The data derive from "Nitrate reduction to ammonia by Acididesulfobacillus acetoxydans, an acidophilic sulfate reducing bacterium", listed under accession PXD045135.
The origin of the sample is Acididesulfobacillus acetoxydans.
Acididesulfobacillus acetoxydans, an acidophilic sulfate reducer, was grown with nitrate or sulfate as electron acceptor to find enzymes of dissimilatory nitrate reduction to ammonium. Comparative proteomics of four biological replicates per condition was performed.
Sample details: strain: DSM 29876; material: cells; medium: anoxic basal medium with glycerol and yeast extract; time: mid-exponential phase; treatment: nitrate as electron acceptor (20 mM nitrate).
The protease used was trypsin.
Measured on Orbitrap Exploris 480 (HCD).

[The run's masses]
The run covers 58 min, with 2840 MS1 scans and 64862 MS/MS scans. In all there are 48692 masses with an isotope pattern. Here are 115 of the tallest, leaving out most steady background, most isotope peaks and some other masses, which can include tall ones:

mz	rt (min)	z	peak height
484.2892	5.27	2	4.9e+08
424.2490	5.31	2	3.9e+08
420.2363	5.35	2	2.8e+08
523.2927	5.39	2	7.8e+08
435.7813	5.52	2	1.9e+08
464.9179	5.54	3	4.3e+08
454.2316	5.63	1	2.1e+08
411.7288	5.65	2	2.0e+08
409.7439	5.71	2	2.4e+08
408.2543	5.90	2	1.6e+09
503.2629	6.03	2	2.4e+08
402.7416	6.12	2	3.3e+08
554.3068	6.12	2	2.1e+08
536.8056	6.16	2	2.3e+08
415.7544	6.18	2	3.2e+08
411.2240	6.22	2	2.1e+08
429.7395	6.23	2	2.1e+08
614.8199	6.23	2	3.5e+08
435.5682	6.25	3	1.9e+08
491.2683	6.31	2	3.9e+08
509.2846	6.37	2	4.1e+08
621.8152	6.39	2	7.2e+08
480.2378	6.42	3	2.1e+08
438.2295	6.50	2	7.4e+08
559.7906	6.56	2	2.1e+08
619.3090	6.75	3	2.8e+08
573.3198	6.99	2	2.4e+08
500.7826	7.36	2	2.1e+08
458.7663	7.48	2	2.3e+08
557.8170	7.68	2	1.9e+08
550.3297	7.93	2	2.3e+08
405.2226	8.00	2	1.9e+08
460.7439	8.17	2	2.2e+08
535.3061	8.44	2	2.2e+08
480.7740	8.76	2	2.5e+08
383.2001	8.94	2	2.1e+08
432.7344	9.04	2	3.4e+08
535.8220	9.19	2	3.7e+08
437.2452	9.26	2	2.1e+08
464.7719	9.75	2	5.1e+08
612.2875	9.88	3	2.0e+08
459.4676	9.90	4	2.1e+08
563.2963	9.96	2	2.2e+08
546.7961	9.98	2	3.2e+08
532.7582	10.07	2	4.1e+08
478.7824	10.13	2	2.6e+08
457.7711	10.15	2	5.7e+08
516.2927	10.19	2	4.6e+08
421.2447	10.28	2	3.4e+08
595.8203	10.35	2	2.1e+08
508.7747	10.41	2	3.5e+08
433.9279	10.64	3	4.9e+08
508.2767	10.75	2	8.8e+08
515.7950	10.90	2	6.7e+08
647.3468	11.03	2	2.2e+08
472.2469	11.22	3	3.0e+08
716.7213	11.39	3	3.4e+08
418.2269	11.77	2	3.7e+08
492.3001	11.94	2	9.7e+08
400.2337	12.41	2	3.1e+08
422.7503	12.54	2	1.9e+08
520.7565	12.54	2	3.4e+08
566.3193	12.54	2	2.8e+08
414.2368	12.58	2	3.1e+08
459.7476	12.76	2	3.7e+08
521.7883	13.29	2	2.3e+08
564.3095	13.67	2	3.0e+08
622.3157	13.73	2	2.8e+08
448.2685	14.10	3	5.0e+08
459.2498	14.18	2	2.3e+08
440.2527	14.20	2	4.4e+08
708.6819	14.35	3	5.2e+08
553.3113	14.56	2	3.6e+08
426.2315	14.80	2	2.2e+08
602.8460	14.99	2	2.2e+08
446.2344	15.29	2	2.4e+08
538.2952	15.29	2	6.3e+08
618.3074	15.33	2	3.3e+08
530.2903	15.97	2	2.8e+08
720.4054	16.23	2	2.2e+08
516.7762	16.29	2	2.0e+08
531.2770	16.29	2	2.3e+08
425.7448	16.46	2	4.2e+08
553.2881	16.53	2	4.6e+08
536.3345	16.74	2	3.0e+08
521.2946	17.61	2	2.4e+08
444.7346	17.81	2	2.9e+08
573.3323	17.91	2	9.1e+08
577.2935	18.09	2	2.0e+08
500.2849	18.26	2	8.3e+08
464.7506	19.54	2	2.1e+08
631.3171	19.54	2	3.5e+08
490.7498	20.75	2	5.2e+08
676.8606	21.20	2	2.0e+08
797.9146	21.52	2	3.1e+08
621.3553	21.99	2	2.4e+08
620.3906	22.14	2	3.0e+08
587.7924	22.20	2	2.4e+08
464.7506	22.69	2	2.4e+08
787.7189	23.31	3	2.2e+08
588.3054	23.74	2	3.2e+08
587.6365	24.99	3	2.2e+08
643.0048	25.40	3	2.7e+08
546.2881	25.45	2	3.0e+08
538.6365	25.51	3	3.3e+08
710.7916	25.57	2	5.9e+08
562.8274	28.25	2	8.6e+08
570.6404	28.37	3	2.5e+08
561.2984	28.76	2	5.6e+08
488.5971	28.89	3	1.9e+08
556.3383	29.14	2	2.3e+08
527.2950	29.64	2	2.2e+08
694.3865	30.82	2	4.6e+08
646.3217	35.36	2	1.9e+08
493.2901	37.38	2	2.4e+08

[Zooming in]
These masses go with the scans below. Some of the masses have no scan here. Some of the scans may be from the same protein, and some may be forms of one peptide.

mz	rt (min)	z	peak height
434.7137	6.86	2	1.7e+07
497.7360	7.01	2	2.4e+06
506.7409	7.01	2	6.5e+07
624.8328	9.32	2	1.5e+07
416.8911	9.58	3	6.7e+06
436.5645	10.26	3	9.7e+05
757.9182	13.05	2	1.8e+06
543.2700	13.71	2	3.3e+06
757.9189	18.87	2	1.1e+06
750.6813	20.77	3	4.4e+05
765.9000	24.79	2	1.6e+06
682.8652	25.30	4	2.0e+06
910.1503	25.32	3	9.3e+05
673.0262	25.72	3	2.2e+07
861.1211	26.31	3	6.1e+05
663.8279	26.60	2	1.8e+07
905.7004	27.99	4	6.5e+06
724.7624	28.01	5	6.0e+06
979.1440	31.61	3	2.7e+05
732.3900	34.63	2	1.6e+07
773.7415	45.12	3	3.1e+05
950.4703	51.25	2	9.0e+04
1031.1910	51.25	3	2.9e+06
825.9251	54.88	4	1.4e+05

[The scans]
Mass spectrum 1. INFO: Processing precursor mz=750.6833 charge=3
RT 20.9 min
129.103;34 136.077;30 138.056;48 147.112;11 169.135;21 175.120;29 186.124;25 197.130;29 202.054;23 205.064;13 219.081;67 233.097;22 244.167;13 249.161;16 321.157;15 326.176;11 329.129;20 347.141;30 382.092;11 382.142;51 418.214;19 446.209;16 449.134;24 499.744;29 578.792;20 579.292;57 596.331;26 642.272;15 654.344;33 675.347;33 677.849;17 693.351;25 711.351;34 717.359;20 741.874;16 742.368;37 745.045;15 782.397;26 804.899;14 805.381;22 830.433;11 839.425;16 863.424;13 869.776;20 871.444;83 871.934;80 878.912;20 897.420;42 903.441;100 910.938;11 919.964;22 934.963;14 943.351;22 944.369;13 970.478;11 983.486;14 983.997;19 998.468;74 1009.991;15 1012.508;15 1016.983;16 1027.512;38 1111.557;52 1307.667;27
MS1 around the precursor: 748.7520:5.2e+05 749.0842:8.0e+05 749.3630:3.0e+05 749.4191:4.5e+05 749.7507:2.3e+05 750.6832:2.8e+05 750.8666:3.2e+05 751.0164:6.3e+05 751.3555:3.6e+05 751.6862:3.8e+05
Sequence: AM(+15.99)YIM(+15.99)GEDPVLTDADANHVR, probability 0.99
Source protein: Formate dehydrogenase (DEACI_0613, A0A8S0WMR2)
Peak annotations:
- y1, 175.120
- y5, 596.331
- y6, 711.351
- y7, 782.397
- y8, 897.420
- y9, 998.468
- y9 2+, 499.744
- y10, 1111.557
- y12, 1307.667
- y12 2+, 654.344
- y15 2+, 804.899
- y17 2+, 934.963
- b2, 219.081
- b3, 382.142
- b5, 642.272
- b8, 943.351
- y5-NH3, 579.292
- y6-H2O, 693.351
- int. M(+15.99)GED, 449.134
- imm(Y), 136.077

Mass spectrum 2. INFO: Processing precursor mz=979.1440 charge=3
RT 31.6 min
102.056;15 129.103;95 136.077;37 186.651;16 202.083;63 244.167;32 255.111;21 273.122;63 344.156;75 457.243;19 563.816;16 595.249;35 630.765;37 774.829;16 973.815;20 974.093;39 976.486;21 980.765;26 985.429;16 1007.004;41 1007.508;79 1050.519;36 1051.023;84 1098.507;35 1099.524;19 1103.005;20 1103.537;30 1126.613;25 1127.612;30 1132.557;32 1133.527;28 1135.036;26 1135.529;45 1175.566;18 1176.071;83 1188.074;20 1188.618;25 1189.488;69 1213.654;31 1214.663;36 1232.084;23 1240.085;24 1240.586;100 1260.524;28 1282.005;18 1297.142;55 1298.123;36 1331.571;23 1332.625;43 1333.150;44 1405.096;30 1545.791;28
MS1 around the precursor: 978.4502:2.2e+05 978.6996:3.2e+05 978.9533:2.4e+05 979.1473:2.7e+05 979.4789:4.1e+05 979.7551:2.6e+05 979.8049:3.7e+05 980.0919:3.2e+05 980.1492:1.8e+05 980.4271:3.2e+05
Sequence: NSAALESYSPEELAEMSPQDAERLGIK, probability 0.90
Source protein: Formate dehydrogenase (DEACI_0613, A0A8S0WMR2)
Peak annotations:
- y10, 1126.613
- y10 2+, 563.816
- y11, 1213.654
- y18 2+, 1007.004
- y19 2+, 1050.519
- y21 2+, 1175.566
- y22 2+, 1240.085
- b2, 202.083
- b3, 273.122
- b4, 344.156
- b5, 457.243
- y1-H2O, 129.103
- b3-H2O, 255.111
- imm(E), 102.056
- imm(Y), 136.077
- y18 2+ isotope, 1007.508
- y19 2+ isotope, 1051.023
- y10 isotope, 1127.612
- y11 isotope, 1214.663

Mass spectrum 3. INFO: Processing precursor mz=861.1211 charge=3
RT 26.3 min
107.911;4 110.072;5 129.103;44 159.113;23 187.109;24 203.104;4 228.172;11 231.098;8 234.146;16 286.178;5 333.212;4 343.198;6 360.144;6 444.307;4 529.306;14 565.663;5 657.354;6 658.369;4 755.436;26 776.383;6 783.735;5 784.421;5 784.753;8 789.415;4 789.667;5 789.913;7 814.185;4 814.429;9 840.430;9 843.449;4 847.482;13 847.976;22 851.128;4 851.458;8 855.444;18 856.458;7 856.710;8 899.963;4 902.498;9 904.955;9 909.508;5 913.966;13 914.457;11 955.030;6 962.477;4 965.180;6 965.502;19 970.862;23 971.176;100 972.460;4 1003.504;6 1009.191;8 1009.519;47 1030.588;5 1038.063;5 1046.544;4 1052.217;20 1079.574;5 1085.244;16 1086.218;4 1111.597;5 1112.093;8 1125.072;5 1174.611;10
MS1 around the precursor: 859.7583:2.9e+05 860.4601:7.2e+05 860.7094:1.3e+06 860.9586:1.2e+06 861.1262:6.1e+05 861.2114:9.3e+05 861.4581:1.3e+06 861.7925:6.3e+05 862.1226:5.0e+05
Sequence: TEEFEKFREQVQKFPPEVVSK, probability 0.99
Source protein: Formate dehydrogenase (DEACI_0613, A0A8S0WMR2)
Peak annotations:
- y2, 234.146
- y3, 333.212
- y6, 658.369
- y7, 755.436
- y8, 902.498
- y9, 1030.588
- y15 2+, 909.508
- y17 2+, 1038.063
- y18 2+, 1111.597
- y19 3+, 784.421
- b2, 231.098
- b3, 360.144
- b12 2+, 776.383
- b13 2+, 840.430
- b14 2+, 913.966
- b15 2+, 962.477
- b18 2+, 1125.072
- b19 2+, 1174.611
- y1-H2O, 129.103
- b14-H2O 2+, 904.955
- a2, 203.104
- precursor-NH3 3+, 855.444
- int. VVS, 286.178
- y19 3+ isotope, 784.753
- y18 2+ isotope, 1112.093

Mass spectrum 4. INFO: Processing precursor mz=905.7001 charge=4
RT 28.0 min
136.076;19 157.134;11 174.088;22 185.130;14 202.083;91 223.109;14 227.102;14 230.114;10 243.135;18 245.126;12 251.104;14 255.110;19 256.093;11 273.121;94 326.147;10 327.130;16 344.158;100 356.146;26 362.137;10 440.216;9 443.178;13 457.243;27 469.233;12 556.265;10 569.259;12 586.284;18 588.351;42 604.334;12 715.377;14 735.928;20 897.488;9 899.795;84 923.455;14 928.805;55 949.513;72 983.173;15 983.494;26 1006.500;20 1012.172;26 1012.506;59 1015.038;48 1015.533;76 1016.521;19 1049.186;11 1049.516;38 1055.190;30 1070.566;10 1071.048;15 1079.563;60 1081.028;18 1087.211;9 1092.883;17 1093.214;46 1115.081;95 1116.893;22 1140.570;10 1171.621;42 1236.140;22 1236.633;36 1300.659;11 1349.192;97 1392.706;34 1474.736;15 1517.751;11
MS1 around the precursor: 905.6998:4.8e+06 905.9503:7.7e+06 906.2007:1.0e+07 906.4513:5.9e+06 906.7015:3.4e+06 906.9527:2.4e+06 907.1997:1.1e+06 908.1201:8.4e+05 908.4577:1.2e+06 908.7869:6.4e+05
Against scan 2, the neutral mass is about 684.36 Da heavier. The peaks in common include scan 2's b2, b3, b4 and b5. Shifted by that mass, divided by the ion's charge: that scan's y18 2+ to 1349.192 (y24 2+ here), y19 2+ to 1392.706 (y25 2+ here), y21 2+ to 1517.751 (y27 2+ here).
Sequence: NSAALESYSPEELAEMSPQDAERLGIKDGERVK, probability 0.99
Source protein: Formate dehydrogenase (DEACI_0613, A0A8S0WMR2)
Peak annotations:
- y5, 588.351
- y13 2+, 735.928
- y16 3+, 604.334
- y17 2+, 949.513
- y18 2+, 1015.038
- y19 2+, 1079.563
- y20 2+, 1115.081
- y21 2+, 1171.621
- y22 2+, 1236.140
- y23 2+, 1300.659
- y24 2+, 1349.192
- y24 3+, 899.795
- y25 2+, 1392.706
- y25 3+, 928.805
- y26 3+, 983.173
- y27 2+, 1517.751
- y27 3+, 1012.172
- y28 3+, 1055.190
- y29 3+, 1092.883
- b2, 202.083
- b3, 273.121
- b4, 344.158
- b5, 457.243
- b6, 586.284
- y16-NH3 2+, 897.488
- y19-H2O 2+, 1070.566
- y19-NH3 2+, 1071.048
- b3-H2O, 255.110
- b3-NH3, 256.093
- b4-H2O, 326.147
- b4-NH3, 327.130
- b5-NH3, 440.216
- b6-NH3, 569.259
- a2, 174.088
- a3, 245.126
- int. AL-CO, 157.134
- int. AL, 185.130
- int. SY-CO, 223.109
- int. PE, 227.102
- int. SAA, 230.114
- int. LE, 243.135
- int. SY, 251.104
- int. PEE, 356.146
- int. SPEE, 443.178
- int. PEEL, 469.233
- imm(Y), 136.076
- y27 3+ isotope, 1012.506
- y18 2+ isotope, 1015.533
- y29 3+ isotope, 1093.214
- y22 2+ isotope, 1236.633

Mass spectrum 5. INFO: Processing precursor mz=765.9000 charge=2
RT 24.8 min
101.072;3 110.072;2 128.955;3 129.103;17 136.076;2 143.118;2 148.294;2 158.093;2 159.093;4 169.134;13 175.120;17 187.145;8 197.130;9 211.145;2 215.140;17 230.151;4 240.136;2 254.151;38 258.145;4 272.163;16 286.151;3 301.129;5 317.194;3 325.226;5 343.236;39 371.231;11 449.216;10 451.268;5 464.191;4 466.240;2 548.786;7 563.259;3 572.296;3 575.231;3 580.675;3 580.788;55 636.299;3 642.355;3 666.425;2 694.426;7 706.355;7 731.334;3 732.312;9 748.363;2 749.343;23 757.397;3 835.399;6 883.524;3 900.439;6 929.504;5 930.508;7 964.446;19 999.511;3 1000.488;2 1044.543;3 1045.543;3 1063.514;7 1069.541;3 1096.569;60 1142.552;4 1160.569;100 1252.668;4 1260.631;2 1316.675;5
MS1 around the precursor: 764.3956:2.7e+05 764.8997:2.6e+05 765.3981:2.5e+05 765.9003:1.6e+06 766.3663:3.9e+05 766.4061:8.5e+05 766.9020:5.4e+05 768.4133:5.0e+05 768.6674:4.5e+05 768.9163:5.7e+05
Sequence: LTGVPVEEM(+15.99)LEAAR, probability 0.99
Source protein: Formate dehydrogenase (DEACI_0613, A0A8S0WMR2)
Peak annotations:
- y1, 175.120
- y3, 317.194
- y6, 706.355
- y7, 835.399
- y8, 964.446
- y9, 1063.514
- y10, 1160.569
- y10 2+, 580.788
- b2, 215.140
- b3, 272.163
- b4, 371.231
- y1-NH3, 158.093
- y9-CH4SO, 999.511
- y10-CH4SO, 1096.569
- y10-H2O, 1142.552
- y10-CH4SO 2+, 548.786
- y12-CH4SO, 1252.668
- b2-H2O, 197.130
- b3-H2O, 254.151
- a2, 187.145
- a4, 343.236
- int. TGV-H2O, 240.136
- int. TGV, 258.145

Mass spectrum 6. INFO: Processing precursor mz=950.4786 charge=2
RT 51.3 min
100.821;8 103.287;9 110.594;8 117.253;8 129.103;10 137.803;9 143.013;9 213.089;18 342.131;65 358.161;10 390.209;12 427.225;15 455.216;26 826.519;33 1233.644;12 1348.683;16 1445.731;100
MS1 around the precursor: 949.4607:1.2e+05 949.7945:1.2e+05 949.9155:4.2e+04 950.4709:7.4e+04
Sequence: PDELPDDEYPLLLGTGR, probability 0.90
Source protein: Formate dehydrogenase (DEACI_0613, A0A8S0WMR2)
Peak annotations:
- y4, 390.209
- y8, 826.519
- y11, 1233.644
- y12, 1348.683
- y13, 1445.731
- b2, 213.089
- b3, 342.131
- b4, 455.216
- int. DEL, 358.161

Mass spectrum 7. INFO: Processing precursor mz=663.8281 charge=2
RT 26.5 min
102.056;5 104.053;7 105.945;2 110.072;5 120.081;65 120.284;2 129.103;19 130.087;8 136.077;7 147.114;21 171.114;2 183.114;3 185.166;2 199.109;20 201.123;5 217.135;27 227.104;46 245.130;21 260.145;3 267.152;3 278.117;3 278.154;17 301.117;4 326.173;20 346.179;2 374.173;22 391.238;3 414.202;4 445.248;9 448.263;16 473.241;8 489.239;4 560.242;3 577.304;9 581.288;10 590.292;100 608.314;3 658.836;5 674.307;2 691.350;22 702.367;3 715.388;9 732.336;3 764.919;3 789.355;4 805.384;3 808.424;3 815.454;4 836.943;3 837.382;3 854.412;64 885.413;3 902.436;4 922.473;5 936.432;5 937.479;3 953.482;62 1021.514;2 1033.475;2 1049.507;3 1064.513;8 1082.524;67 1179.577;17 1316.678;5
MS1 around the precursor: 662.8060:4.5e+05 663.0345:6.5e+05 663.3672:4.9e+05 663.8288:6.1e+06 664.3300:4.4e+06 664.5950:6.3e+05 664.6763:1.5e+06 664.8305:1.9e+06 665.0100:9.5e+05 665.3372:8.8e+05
Sequence: FPEVYNEGLMK, probability 0.99
Source protein: Global transcriptional regulator CodY (codY, A0A8S0XCK3)
Peak annotations:
- y1, 147.114
- y2, 278.154
- y3, 391.238
- y4, 448.263
- y5, 577.304
- y6, 691.350
- y6 2+, 346.179
- y7, 854.412
- y8, 953.482
- y9, 1082.524
- y10, 1179.577
- y10 2+, 590.292
- b2, 245.130
- b3, 374.173
- b4, 473.241
- b9, 1049.507
- y1-H2O, 129.103
- y1-NH3, 130.087
- y2-H2O, 260.145
- y7-NH3, 837.382
- y9-H2O, 1064.513
- y10-H2O 2+, 581.288
- b6-H2O, 732.336
- a2, 217.135
- a4, 445.248
- int. GL, 171.114
- int. PE-CO, 199.109
- int. PE, 227.104
- int. YN, 278.117
- int. NEG, 301.117
- int. PEV, 326.173
- int. NEGL, 414.202
- int. PEVY, 489.239
- imm(E), 102.056
- imm(M), 104.053
- imm(F), 120.081
- imm(Y), 136.077

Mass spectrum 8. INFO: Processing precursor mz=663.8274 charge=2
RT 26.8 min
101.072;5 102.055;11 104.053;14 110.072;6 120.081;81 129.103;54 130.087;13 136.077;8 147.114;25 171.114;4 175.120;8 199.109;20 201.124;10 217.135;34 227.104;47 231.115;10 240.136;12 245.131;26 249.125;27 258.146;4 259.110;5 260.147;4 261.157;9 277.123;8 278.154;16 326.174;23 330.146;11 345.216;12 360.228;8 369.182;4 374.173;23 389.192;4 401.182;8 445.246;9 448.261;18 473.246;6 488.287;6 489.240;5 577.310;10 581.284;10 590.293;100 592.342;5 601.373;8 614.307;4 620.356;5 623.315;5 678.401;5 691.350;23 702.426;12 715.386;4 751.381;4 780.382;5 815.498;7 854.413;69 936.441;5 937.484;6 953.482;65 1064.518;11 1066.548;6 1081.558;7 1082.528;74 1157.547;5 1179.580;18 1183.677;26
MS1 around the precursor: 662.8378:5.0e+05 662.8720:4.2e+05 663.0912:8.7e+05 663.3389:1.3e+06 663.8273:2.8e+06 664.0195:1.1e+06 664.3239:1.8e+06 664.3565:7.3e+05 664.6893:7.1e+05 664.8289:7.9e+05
Same precursor as scan 7 and at about the same time. Recurring here: scan 7's y4, y5, y6, y7, y8, y9, y10 and y10 2+.
Sequence: FPEVYNEGLMK, probability 0.99
Source protein: Global transcriptional regulator CodY (codY, A0A8S0XCK3)
Peak annotations:
- y1, 147.114
- y2, 278.154
- y4, 448.261
- y5, 577.310
- y6, 691.350
- y7, 854.413
- y8, 953.482
- y9, 1082.528
- y10, 1179.580
- y10 2+, 590.293
- b2, 245.131
- b3, 374.173
- b4, 473.246
- y1-H2O, 129.103
- y1-NH3, 130.087
- y2-H2O, 260.147
- y9-H2O, 1064.518
- y10-H2O 2+, 581.284
- a2, 217.135
- a4, 445.246
- int. GL, 171.114
- int. PE-CO, 199.109
- int. PE, 227.104
- int. PEV, 326.174
- int. PEVY, 489.240
- imm(E), 102.055
- imm(M), 104.053
- imm(F), 120.081
- imm(Y), 136.077
Likely also present: EFAAMEKPAAELTLQVNK, charge 3, m/z 664.02; its peaks: y2 261.157, b2 277.123, y3 360.228, y4 488.287, y5 601.373, y7 815.498, y11 1183.677

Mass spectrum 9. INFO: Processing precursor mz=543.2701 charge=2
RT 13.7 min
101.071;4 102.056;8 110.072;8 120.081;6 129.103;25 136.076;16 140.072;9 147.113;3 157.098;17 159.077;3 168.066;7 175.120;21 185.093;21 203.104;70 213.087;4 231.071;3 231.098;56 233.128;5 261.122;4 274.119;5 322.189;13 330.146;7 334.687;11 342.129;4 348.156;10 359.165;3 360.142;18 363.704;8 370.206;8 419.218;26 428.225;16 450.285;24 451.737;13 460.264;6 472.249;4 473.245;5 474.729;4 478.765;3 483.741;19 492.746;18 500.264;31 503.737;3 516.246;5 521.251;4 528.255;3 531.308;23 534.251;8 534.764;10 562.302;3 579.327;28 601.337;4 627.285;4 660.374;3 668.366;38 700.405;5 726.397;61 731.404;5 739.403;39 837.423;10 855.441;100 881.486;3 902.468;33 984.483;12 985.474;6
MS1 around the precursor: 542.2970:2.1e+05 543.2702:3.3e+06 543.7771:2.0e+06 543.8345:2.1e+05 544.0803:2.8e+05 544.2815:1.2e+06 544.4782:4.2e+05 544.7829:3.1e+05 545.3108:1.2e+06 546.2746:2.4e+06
Sequence: TEEFEKFR, probability 0.99
Source protein: Formate dehydrogenase (DEACI_0613, A0A8S0WMR2)
Peak annotations:
- y1, 175.120
- y2, 322.189
- y3, 450.285
- y4, 579.327
- y5, 726.397
- y5 2+, 363.704
- y6, 855.441
- y6 2+, 428.225
- y7, 984.483
- y7 2+, 492.746
- b2, 231.098
- b3, 360.142
- y4-NH3, 562.302
- y6-H2O, 837.423
- y6-H2O 2+, 419.218
- y7-H2O 2+, 483.741
- b2-H2O, 213.087
- b3-H2O, 342.129
- a2, 203.104
- imm(E), 102.056
- imm(F), 120.081
Likely also present: SPYAHAWVR, charge 2, m/z 543.78; its peaks: b2 185.093, b3 348.156, y4 531.308, y5 668.366, y6 739.403, y7 902.468

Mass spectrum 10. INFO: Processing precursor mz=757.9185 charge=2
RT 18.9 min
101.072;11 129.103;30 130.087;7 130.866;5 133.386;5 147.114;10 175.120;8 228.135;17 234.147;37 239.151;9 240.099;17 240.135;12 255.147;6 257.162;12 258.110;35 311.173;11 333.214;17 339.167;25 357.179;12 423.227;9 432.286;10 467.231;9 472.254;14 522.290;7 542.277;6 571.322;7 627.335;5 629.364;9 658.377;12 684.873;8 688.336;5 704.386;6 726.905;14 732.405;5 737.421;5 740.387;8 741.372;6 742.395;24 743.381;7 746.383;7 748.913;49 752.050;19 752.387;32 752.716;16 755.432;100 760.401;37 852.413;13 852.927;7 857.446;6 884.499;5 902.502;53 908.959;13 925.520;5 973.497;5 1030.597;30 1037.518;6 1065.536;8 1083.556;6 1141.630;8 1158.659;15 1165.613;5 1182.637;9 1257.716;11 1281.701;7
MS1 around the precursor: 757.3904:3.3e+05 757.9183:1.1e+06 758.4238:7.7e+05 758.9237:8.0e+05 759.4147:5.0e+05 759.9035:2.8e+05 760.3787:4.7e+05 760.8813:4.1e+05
Compared with scan 3, the neutral mass is about 1066.52 Da lighter. The peaks in common include scan 3's y2, y3, y6, y7, y8 and y9.
Sequence: EQVQKFPPEVVSK, probability 0.99
Source protein: Formate dehydrogenase (DEACI_0613, A0A8S0WMR2)
Peak annotations:
- y1, 147.114
- y2, 234.147
- y3, 333.214
- y4, 432.286
- y6, 658.377
- y7, 755.432
- y8, 902.502
- y9, 1030.597
- y10, 1158.659
- y11, 1257.716
- y11 2+, 629.364
- b2, 258.110
- b3, 357.179
- b6, 760.401
- b7, 857.446
- b9, 1083.556
- b9 2+, 542.277
- b10, 1182.637
- b11, 1281.701
- b12 2+, 684.873
- y1-H2O, 129.103
- y1-NH3, 130.087
- y7-H2O, 737.421
- y8-H2O, 884.499
- y10-NH3, 1141.630
- y10-NH3 2+, 571.322
- b2-H2O, 240.099
- b3-H2O, 339.167
- b4-H2O, 467.231
- b6-H2O, 742.395
- b6-NH3, 743.381
- b9-H2O, 1065.536
- b10-NH3, 1165.613
- a6, 732.405
- precursor-H2O 2+, 748.913
- int. QV, 228.135
- int. QK, 257.162
- int. PPEV, 423.227
- imm(Q), 101.072

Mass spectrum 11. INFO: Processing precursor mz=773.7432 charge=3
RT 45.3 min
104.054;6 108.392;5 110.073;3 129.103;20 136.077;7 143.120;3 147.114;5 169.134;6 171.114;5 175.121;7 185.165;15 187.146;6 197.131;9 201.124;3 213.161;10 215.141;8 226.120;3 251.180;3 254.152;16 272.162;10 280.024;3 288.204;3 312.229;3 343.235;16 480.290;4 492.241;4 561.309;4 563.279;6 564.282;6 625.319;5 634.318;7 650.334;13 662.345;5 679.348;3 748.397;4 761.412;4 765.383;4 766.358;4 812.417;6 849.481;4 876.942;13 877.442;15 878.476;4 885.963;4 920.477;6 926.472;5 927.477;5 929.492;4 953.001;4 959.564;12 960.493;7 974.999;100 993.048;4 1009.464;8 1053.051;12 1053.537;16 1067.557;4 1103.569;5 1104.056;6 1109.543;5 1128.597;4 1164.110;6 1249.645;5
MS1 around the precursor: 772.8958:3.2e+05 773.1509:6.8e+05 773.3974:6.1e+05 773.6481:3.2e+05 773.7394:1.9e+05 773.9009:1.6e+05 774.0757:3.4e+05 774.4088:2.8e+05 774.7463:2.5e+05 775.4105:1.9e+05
Against scan 5, this peptide measures about 788.42 Da heavier. Recurring here: that scan's b2, b3 and y1. Moved by the same mass, divided by the ion's charge: scan 5's y10 2+ to 974.999 (y17 2+ here).
Sequence: LTGVPVEEMLEAARIYATAER, probability 0.90
Source protein: Formate dehydrogenase (DEACI_0613, A0A8S0WMR2)
Peak annotations:
- y1, 175.121
- y10 2+, 561.309
- y14 2+, 812.417
- y15 2+, 876.942
- y16 2+, 926.472
- y17 2+, 974.999
- y19 2+, 1053.051
- y20 2+, 1103.569
- b2, 215.141
- b3, 272.162
- b2-H2O, 197.131
- b3-H2O, 254.152
- a2, 187.146
- imm(M), 104.054
- imm(Y), 136.077
- y15 2+ isotope, 877.442
Likely also present: IVVAYDKTGKPITTHDLEVDGAMAAWMR, charge 4, m/z 772.90; its peaks: b2 213.161, b3 312.229, y3 492.241, y4 563.279, y5 634.318

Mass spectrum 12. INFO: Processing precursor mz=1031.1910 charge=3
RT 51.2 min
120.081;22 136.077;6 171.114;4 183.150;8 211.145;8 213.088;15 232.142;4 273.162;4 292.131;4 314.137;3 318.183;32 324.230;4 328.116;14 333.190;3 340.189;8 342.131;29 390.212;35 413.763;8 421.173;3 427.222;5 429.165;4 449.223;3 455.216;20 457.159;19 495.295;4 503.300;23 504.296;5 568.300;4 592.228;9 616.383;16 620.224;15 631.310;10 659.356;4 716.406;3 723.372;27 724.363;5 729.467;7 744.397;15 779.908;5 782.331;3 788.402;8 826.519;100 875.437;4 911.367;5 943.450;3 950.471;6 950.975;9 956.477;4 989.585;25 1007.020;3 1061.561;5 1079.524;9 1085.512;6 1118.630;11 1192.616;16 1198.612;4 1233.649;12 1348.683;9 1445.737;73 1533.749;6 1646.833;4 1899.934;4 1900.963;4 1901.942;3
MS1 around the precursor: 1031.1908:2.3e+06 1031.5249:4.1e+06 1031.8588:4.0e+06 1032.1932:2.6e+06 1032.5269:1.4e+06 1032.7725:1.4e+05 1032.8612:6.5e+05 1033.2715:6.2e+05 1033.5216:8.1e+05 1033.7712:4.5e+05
Against scan 6, this peptide measures about 1191.61 Da heavier. Recurring here: that scan's y4, y8, y11, y12 and y13. Shifted by that mass: scan 6's b3 to 1533.749 (b13 here), b4 to 1646.833 (b14 here).
Sequence: GLFMPIEYQLPDELPDDEYPLLLGTGR, probability 0.99
Source protein: Formate dehydrogenase (DEACI_0613, A0A8S0WMR2)
Peak annotations:
- y2, 232.142
- y3, 333.190
- y4, 390.212
- y5, 503.300
- y6, 616.383
- y7, 729.467
- y8, 826.519
- y8 2+, 413.763
- y9, 989.585
- y9 2+, 495.295
- y10, 1118.630
- y11, 1233.649
- y12, 1348.683
- y13, 1445.737
- y13 2+, 723.372
- y14 2+, 779.908
- y17, 1899.934
- y17 2+, 950.471
- y18 2+, 1007.020
- b2, 171.114
- b3, 318.183
- b4, 449.223
- b6, 659.356
- b7, 788.402
- b9, 1079.524
- b10, 1192.616
- b13, 1533.749
- b14, 1646.833
- int. PI-CO, 183.150
- int. PI, 211.145
- int. PD, 213.088
- int. YQ, 292.131
- int. PLL, 324.230
- int. PDD, 328.116
- int. PIE, 340.189
- int. PDE, 342.131
- int. EYQ, 421.173
- int. LPDE, 455.216
- int. PDDE, 457.159
- int. PDDEY, 620.224
- int. PIEYQ, 631.310
- int. PIEYQL, 744.397
- imm(F), 120.081
- imm(Y), 136.077
- y17 2+ isotope, 950.975

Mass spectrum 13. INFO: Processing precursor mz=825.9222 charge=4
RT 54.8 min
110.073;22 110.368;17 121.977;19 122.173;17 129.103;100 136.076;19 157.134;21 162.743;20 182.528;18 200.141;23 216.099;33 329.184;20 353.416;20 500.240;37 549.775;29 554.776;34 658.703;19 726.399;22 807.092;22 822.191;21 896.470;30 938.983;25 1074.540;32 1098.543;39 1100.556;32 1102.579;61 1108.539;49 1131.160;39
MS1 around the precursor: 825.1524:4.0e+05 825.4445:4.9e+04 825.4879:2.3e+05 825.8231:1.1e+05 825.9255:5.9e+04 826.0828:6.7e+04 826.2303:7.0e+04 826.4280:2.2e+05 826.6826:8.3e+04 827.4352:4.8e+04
Sequence: AKFEEAWHVPLNPKPGFMIPDMFEAAISK, probability 0.60; or another sequence or form, probability 0.40
Source protein: Formate dehydrogenase (DEACI_0613, A0A8S0WMR2), if the peptide is right
Peak annotations:
- y8, 896.470
- y10, 1108.539
- y10 2+, 554.776
- b2, 200.141
- b8 2+, 500.240
- b9, 1098.543
- b9 2+, 549.775
- y1-H2O, 129.103
- imm(H), 110.073

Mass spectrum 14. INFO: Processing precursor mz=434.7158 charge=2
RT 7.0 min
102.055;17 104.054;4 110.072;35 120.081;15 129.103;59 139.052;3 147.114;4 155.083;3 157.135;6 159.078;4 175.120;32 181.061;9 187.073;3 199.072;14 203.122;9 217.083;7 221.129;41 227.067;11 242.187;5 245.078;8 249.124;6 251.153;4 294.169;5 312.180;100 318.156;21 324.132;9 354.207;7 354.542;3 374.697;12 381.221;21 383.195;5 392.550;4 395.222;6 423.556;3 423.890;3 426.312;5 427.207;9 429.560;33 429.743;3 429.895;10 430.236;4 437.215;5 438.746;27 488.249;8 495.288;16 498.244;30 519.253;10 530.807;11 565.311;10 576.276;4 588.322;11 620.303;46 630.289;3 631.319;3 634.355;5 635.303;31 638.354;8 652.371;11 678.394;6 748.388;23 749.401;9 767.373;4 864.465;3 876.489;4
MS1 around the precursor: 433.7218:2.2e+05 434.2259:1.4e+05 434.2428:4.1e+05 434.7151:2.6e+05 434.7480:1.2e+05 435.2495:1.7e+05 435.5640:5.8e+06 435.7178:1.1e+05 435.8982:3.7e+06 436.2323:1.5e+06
Sequence: TFTNTER, probability 0.70; or another sequence or form, probability 0.30
Source protein: Formate dehydrogenase (DEACI_0613, A0A8S0WMR2), if the peptide is right
Peak annotations:
- y1, 175.120
- y4, 519.253
- y5, 620.303
- y6, 767.373
- b2, 249.124
- a2, 221.129
- imm(E), 102.055
- imm(F), 120.081

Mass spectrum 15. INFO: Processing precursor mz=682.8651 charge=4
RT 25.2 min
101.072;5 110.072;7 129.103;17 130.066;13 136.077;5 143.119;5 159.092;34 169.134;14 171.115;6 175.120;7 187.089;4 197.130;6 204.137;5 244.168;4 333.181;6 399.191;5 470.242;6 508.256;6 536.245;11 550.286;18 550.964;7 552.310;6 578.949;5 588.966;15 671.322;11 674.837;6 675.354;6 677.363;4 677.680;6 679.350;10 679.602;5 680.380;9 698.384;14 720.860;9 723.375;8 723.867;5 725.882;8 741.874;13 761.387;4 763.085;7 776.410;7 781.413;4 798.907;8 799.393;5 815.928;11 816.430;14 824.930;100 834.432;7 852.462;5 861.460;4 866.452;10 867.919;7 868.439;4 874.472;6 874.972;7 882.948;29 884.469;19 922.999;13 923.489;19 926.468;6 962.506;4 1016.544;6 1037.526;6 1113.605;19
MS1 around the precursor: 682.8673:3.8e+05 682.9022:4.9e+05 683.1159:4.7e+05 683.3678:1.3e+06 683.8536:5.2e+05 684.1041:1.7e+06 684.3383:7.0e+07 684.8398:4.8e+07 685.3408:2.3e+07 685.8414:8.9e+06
Sequence: LGTQGLQWPVPTAEHPGTKFLHEGK, probability 0.99
Source protein: Formate dehydrogenase (DEACI_0613, A0A8S0WMR2)
Peak annotations:
- y2, 204.137
- y3, 333.181
- y4, 470.242
- y9, 1016.544
- y10, 1113.605
- y13 2+, 725.882
- y14 2+, 776.410
- y15 2+, 824.930
- y15 3+, 550.286
- y16 2+, 874.472
- y17 2+, 922.999
- y18 3+, 677.680
- b2, 171.115
- b7, 698.384
- b8, 884.469
- b24 3+, 861.460
- y1-H2O, 129.103
- y15-H2O 2+, 815.928
- y15-NH3 2+, 816.430
- b6-H2O, 552.310
- b7-H2O, 680.380
- b8-H2O, 866.452
- a2, 143.119
- a3, 244.168
- int. PV-CO, 169.134
- int. PV, 197.130
- int. PTAE, 399.191
- imm(Q), 101.072
- imm(H), 110.072
- imm(W), 159.092
- y16 2+ isotope, 874.972

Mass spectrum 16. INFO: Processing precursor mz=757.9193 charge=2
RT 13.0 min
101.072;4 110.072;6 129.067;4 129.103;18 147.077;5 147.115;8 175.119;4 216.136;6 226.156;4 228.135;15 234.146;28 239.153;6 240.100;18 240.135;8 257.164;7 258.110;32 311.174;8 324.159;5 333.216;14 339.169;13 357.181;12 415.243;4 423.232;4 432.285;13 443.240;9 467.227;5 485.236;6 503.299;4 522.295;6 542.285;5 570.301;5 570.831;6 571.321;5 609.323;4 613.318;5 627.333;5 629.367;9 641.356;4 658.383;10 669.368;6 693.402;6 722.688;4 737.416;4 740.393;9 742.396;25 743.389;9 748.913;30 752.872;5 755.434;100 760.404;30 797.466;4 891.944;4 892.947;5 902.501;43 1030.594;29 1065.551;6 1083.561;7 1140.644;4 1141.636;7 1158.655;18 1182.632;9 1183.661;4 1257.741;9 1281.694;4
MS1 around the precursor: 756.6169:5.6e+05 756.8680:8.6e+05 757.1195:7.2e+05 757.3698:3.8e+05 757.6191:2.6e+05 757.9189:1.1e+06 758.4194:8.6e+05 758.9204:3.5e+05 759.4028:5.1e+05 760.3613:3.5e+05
The same precursor as scan 10, but 6 min earlier. Shared peaks include that scan's y4, y6, y7, y8, y9, y10, y11 and y11 2+.
Sequence: EQVQKFPPEVVSK, probability 0.99
Source protein: Formate dehydrogenase (DEACI_0613, A0A8S0WMR2)
Peak annotations:
- y1, 147.115
- y2, 234.146
- y3, 333.216
- y4, 432.285
- y6, 658.383
- y7, 755.434
- y8, 902.501
- y9, 1030.594
- y10, 1158.655
- y11, 1257.741
- y11 2+, 629.367
- y12 2+, 693.402
- b2, 258.110
- b3, 357.181
- b4, 485.236
- b6, 760.404
- b9, 1083.561
- b9 2+, 542.285
- b10, 1182.632
- b11, 1281.694
- b11 2+, 641.356
- y1-H2O, 129.103
- y2-H2O, 216.136
- y7-H2O, 737.416
- y8-NH3 2+, 443.240
- y10-H2O, 1140.644
- y10-NH3, 1141.636
- y10-H2O 2+, 570.831
- y10-NH3 2+, 571.321
- b2-H2O, 240.100
- b3-H2O, 339.169
- b4-H2O, 467.227
- b6-H2O, 742.396
- b6-NH3, 743.389
- b9-H2O, 1065.551
- precursor-H2O 2+, 748.913
- int. QV, 228.135
- int. QK, 257.164
- int. PPE, 324.159
- int. VQKF, 503.299
- int. PPEVV, 522.295
- imm(Q), 101.072

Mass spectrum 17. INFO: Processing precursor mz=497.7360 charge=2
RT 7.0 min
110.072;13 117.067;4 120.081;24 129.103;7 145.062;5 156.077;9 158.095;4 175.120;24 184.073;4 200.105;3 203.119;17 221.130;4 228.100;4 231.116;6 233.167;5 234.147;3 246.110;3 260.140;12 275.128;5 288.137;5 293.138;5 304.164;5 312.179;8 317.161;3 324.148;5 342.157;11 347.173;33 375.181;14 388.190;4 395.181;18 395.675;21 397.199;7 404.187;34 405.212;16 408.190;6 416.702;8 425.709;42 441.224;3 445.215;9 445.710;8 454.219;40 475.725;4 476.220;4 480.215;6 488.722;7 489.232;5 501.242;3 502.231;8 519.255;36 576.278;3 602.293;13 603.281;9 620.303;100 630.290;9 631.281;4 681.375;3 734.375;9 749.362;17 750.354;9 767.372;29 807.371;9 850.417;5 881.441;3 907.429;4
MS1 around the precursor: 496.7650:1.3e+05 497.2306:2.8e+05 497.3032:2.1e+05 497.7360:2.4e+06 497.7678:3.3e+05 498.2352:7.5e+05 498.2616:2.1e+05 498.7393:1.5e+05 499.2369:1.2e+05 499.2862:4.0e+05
Sequence: SGT(-18.01)FTNTER, probability 0.70; or SGTFT(-18.01)NTER, probability 0.10; or another sequence or form, probability 0.20
Source protein: Formate dehydrogenase (DEACI_0613, A0A8S0WMR2), if the peptide is right
Peak annotations for the first candidate:
- y1, 175.120
- y2, 304.164
- y3, 405.212
- y4, 519.255
- y5, 620.303
- y6, 767.372
- y7, 850.417
- y7 2+, 425.709
- y8, 907.429
- y8 2+, 454.219
- b2, 145.062
- b3, 228.100
- b5, 476.220
- y1-NH3, 158.095
- y3-NH3, 388.190
- y4-H2O, 501.242
- y4-NH3, 502.231
- y5-H2O, 602.293
- y5-NH3, 603.281
- y6-H2O, 749.362
- y6-NH3, 750.354
- y6-H2O 2+, 375.181
- y7-H2O 2+, 416.702
- y8-H2O 2+, 445.215
- y8-NH3 2+, 445.710
- a2, 117.067
- a3, 200.105
- int. T(-18.01)F-CO, 203.119
- int. T(-18.01)F, 231.116
- int. GT(-18.01)F, 288.137
- imm(F), 120.081

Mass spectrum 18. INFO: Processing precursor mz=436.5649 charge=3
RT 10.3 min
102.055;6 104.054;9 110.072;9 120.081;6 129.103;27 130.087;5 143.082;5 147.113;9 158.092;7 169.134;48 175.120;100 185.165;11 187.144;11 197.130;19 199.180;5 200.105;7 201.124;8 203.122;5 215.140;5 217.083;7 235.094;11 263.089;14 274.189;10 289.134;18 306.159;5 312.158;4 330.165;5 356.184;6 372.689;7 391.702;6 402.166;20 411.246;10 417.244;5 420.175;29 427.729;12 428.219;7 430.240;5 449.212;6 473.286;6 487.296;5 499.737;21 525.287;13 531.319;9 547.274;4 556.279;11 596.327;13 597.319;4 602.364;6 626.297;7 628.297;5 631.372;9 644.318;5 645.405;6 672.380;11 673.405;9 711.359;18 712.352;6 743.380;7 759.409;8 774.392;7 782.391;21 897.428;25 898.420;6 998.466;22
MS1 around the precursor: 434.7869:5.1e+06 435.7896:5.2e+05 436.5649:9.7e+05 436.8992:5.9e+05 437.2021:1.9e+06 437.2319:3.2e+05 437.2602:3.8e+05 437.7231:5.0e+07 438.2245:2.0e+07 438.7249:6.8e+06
Relative to scan 1, the neutral mass is about 942.36 Da lighter. Shared peaks include scan 1's y1, y5, y6, y7, y9 and y9 2+.
Sequence: PVLTDADANHVR, probability 0.99
Source protein: Formate dehydrogenase (DEACI_0613, A0A8S0WMR2)
Peak annotations:
- y1, 175.120
- y2, 274.189
- y3, 411.246
- y4, 525.287
- y5, 596.327
- y6, 711.359
- y6 2+, 356.184
- y7, 782.391
- y7 2+, 391.702
- y8 2+, 449.212
- y9, 998.466
- y9 2+, 499.737
- y10 2+, 556.279
- b2, 197.130
- b6, 597.319
- b7, 712.352
- b9, 897.428
- y1-NH3, 158.092
- y10-H2O 2+, 547.274
- a2, 169.134
- int. LT-CO, 187.144
- int. LT, 215.140
- int. TD, 217.083
- int. LTD-H2O, 312.158
- int. LTD, 330.165
- imm(H), 110.072

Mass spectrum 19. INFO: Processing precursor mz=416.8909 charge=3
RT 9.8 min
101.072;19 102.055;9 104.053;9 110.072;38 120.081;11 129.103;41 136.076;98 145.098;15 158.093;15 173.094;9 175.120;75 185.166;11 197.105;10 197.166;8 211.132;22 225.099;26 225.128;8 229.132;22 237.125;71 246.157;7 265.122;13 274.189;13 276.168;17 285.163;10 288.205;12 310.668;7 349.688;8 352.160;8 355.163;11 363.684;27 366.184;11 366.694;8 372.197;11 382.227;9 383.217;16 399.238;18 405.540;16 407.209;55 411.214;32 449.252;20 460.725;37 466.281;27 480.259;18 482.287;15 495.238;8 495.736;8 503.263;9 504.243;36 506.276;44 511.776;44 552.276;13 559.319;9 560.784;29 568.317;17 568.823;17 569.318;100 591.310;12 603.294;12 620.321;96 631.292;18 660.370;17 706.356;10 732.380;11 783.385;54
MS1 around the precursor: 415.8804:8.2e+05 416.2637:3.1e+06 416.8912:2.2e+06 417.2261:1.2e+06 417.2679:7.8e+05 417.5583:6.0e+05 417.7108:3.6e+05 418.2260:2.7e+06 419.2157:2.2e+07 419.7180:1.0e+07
Sequence: KLSHYNVMTR, probability 0.99
Source protein: Formate dehydrogenase (DEACI_0613, A0A8S0WMR2)
Peak annotations:
- y1, 175.120
- y2, 276.168
- y3, 407.209
- y4, 506.276
- y5, 620.321
- y5 2+, 310.668
- y6, 783.385
- y7 2+, 460.725
- y8 2+, 504.243
- y9 2+, 560.784
- b4, 466.281
- b6 2+, 372.197
- y1-NH3, 158.093
- y5-NH3, 603.294
- y8-H2O 2+, 495.238
- y9-NH3 2+, 552.276
- b4-NH3, 449.252
- b4-NH3 2+, 225.128
- b6-NH3 2+, 363.684
- precursor-NH3 3+, 411.214
- int. SH-CO, 197.105
- int. SH, 225.099
- imm(M), 104.053
- imm(H), 110.072
- imm(Y), 136.076
- y8-H2O 2+ isotope, 495.736

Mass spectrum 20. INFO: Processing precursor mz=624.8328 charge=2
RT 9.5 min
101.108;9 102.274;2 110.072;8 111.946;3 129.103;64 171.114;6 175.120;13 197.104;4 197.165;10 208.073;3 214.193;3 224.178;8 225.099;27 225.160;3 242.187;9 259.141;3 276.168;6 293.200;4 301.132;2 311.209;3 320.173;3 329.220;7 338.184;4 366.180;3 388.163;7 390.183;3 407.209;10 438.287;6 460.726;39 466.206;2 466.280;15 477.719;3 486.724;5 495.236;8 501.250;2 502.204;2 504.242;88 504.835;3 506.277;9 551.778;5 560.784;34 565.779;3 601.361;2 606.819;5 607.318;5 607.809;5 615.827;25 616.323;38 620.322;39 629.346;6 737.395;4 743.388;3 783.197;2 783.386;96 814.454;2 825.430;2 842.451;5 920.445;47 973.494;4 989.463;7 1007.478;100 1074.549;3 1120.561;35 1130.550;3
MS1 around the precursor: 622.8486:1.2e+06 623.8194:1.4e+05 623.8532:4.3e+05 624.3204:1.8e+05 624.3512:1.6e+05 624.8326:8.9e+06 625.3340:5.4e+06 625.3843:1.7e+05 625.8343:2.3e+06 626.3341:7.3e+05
The same neutral mass as scan 19, at another charge and at about the same time. Shared peaks include that scan's y2, y3, y4, y5, y6, y7 2+, y8 2+ and y9 2+.
Sequence: KLSHYNVMTR, probability 0.99
Source protein: Formate dehydrogenase (DEACI_0613, A0A8S0WMR2)
Peak annotations:
- y1, 175.120
- y2, 276.168
- y3, 407.209
- y4, 506.277
- y5, 620.322
- y6, 783.386
- y7, 920.445
- y7 2+, 460.726
- y8, 1007.478
- y8 2+, 504.242
- y9, 1120.561
- y9 2+, 560.784
- b2, 242.187
- b3, 329.220
- b4, 466.280
- b5, 629.346
- b6, 743.388
- b7, 842.451
- b8, 973.494
- b9, 1074.549
- y2-NH3, 259.141
- y3-NH3, 390.183
- y8-H2O, 989.463
- y8-H2O 2+, 495.236
- y9-H2O 2+, 551.778
- b2-H2O, 224.178
- b2-NH3, 225.160
- b3-H2O, 311.209
- b7-NH3, 825.430
- a1, 101.108
- a2, 214.193
- a4, 438.287
- precursor-H2O 2+, 615.827
- precursor-NH3 2+, 616.323
- int. SH-CO, 197.104
- int. SH, 225.099
- int. HY, 301.132
- int. LSH-H2O, 320.173
- int. LSH, 338.184
- int. SHY, 388.163
- int. LSHY, 501.250
- int. SHYN, 502.204
- imm(H), 110.072

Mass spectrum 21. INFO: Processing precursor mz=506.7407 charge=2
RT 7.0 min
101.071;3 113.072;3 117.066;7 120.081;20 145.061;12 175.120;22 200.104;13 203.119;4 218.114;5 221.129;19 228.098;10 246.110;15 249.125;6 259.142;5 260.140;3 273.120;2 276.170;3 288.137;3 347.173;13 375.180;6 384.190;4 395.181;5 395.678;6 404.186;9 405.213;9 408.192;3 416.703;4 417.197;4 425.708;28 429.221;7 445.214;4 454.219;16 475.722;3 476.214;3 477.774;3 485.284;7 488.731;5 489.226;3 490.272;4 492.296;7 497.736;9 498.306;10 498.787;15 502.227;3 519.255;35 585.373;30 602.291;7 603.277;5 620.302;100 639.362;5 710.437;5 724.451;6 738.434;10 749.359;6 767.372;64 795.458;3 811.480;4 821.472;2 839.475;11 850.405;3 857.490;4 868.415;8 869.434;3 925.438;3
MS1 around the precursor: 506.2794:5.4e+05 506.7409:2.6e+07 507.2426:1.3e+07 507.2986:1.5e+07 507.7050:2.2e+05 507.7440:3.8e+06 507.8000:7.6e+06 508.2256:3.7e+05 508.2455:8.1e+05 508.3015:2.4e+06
Sequence: SGTFTNTER, probability 0.99
Source protein: Formate dehydrogenase (DEACI_0613, A0A8S0WMR2)
Peak annotations:
- y1, 175.120
- y3, 405.213
- y4, 519.255
- y5, 620.302
- y6, 767.372
- y6 2+, 384.190
- y7, 868.415
- y8, 925.438
- b2, 145.061
- b3, 246.110
- y4-NH3, 502.227
- y5-H2O, 602.291
- y5-NH3, 603.277
- y6-H2O, 749.359
- y7-H2O, 850.405
- y7-H2O 2+, 425.708
- y8-H2O 2+, 454.219
- b3-H2O, 228.098
- b5-H2O, 476.214
- a2, 117.066
- a3, 218.114
- precursor-H2O 2+, 497.736
- int. TF-CO, 221.129
- int. TF, 249.125
- imm(F), 120.081

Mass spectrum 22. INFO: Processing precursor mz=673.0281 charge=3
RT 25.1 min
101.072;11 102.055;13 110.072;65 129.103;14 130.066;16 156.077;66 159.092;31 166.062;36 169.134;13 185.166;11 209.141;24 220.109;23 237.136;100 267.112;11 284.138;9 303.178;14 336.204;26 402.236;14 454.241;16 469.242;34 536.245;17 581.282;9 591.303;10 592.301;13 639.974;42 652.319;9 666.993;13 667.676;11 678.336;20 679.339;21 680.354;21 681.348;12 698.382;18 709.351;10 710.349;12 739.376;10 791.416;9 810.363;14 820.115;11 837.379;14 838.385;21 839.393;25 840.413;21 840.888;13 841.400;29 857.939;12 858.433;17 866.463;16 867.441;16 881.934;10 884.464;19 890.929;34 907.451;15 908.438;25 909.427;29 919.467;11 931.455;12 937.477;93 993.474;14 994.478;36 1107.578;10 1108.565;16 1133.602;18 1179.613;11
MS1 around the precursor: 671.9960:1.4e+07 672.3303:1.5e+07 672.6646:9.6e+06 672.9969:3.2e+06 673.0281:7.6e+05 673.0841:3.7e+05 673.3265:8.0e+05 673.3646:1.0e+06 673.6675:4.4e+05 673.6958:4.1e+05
Compared with scan 15, this peptide measures about 711.37 Da lighter. The peaks in common include that scan's b7 and b8. Shifted by that mass, divided by the ion's charge: scan 15's y10 to 402.236 (y4 here), y15 2+ to 469.242 (y9 2+ here).
Sequence: LGTQGLQWPVPTAEHPGTK, probability 0.90
Source protein: Formate dehydrogenase (DEACI_0613, A0A8S0WMR2)
Peak annotations:
- y4, 402.236
- y7, 739.376
- y9, 937.477
- y9 2+, 469.242
- y11, 1133.602
- b7, 698.382
- b8, 884.464
- y1-H2O, 129.103
- y9-H2O, 919.467
- b8-NH3, 867.441
- int. PTAEH, 536.245
- imm(Q), 101.072
- imm(E), 102.055
- imm(H), 110.072
- imm(W), 159.092
Likely also present: VHVDEAGEALSDISHGIQH, charge 3, m/z 672.00; its peaks: y1 156.077, b2 237.136, y2 284.138, b3 336.204, y4 454.241, y5 591.303, y6 678.336, y7 791.416, b8 837.379, y9 993.474

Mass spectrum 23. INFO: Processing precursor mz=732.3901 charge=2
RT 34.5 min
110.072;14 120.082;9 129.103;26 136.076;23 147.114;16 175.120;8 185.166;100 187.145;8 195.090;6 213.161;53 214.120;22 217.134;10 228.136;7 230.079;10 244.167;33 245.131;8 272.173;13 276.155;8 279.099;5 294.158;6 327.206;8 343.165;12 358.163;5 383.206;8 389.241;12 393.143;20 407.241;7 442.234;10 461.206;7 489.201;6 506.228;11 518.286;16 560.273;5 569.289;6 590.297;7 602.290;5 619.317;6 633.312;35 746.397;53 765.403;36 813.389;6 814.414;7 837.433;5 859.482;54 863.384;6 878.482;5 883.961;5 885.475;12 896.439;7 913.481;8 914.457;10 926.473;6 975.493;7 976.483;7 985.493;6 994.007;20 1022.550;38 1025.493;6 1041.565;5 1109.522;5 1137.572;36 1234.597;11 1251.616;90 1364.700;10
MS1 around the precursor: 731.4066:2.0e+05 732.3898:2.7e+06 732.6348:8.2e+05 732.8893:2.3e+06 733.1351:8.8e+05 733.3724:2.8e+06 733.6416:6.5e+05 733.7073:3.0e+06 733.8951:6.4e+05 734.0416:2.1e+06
Sequence: VLNDYLLDELEK, probability 0.99
Source protein: Global transcriptional regulator CodY (codY, A0A8S0XCK3)
Peak annotations:
- y1, 147.114
- y2, 276.155
- y3, 389.241
- y4, 518.286
- y5, 633.312
- y6, 746.397
- y7, 859.482
- y8, 1022.550
- y9, 1137.572
- y9 2+, 569.289
- y10, 1251.616
- y11, 1364.700
- b2, 213.161
- b3, 327.206
- b4, 442.234
- y1-H2O, 129.103
- y10-NH3, 1234.597
- a2, 185.166
- int. LN, 228.136
- int. ND, 230.079
- int. DY, 279.099
- int. LND, 343.165
- int. LDE, 358.163
- int. NDY, 393.143
- int. LNDY, 506.228
- imm(Y), 136.076

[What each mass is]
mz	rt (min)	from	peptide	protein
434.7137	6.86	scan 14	TFTNTER (uncertain)	Formate dehydrogenase (A0A8S0WMR2), if the peptide is right
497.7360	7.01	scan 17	SGT(-18.01)FTNTER (uncertain)	Formate dehydrogenase (A0A8S0WMR2), if the peptide is right
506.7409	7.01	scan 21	SGTFTNTER	Formate dehydrogenase (A0A8S0WMR2)
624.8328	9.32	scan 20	KLSHYNVMTR	Formate dehydrogenase (A0A8S0WMR2)
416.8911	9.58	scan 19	KLSHYNVMTR	Formate dehydrogenase (A0A8S0WMR2)
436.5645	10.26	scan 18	PVLTDADANHVR	Formate dehydrogenase (A0A8S0WMR2)
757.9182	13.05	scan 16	EQVQKFPPEVVSK	Formate dehydrogenase (A0A8S0WMR2)
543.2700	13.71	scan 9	TEEFEKFR	Formate dehydrogenase (A0A8S0WMR2)
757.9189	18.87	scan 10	EQVQKFPPEVVSK	Formate dehydrogenase (A0A8S0WMR2)
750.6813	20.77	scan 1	AM(+15.99)YIM(+15.99)GEDPVLTDADANHVR	Formate dehydrogenase (A0A8S0WMR2)
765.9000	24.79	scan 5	LTGVPVEEM(+15.99)LEAAR	Formate dehydrogenase (A0A8S0WMR2)
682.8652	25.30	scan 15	LGTQGLQWPVPTAEHPGTKFLHEGK	Formate dehydrogenase (A0A8S0WMR2)
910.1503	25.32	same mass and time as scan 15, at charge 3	LGTQGLQWPVPTAEHPGTKFLHEGK	Formate dehydrogenase (A0A8S0WMR2)
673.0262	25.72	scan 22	LGTQGLQWPVPTAEHPGTK	Formate dehydrogenase (A0A8S0WMR2)
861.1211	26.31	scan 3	TEEFEKFREQVQKFPPEVVSK	Formate dehydrogenase (A0A8S0WMR2)
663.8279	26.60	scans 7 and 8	FPEVYNEGLMK	codY
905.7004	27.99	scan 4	NSAALESYSPEELAEMSPQDAERLGIKDGERVK	Formate dehydrogenase (A0A8S0WMR2)
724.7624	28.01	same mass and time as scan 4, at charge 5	NSAALESYSPEELAEMSPQDAERLGIKDGERVK	Formate dehydrogenase (A0A8S0WMR2)
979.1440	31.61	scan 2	NSAALESYSPEELAEMSPQDAERLGIK	Formate dehydrogenase (A0A8S0WMR2)
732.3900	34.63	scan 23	VLNDYLLDELEK	codY
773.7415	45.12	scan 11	LTGVPVEEMLEAARIYATAER	Formate dehydrogenase (A0A8S0WMR2)
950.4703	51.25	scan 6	PDELPDDEYPLLLGTGR	Formate dehydrogenase (A0A8S0WMR2)
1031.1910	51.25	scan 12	GLFMPIEYQLPDELPDDEYPLLLGTGR	Formate dehydrogenase (A0A8S0WMR2)
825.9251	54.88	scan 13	AKFEEAWHVPLNPKPGFMIPDMFEAAISK (uncertain)	Formate dehydrogenase (A0A8S0WMR2), if the peptide is right

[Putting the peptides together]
- Scans 1, 2, 3, 4, 5, 6, 9, 10, 11, 12, 15, 16, 18, 19, 20, 21 and 22: 15 peptides of Formate dehydrogenase (DEACI_0613, A0A8S0WMR2). These scans cover residues 105-146, 252-271, 307-315, 375-399 and 405-474 of its 535 residues. Scans 13, 14 and 17 may belong here too.
- Scans 7, 8 and 23: 2 peptides of Global transcriptional regulator CodY (codY, A0A8S0XCK3). These scans cover residues 73-83 and 246-257 of its 262 residues.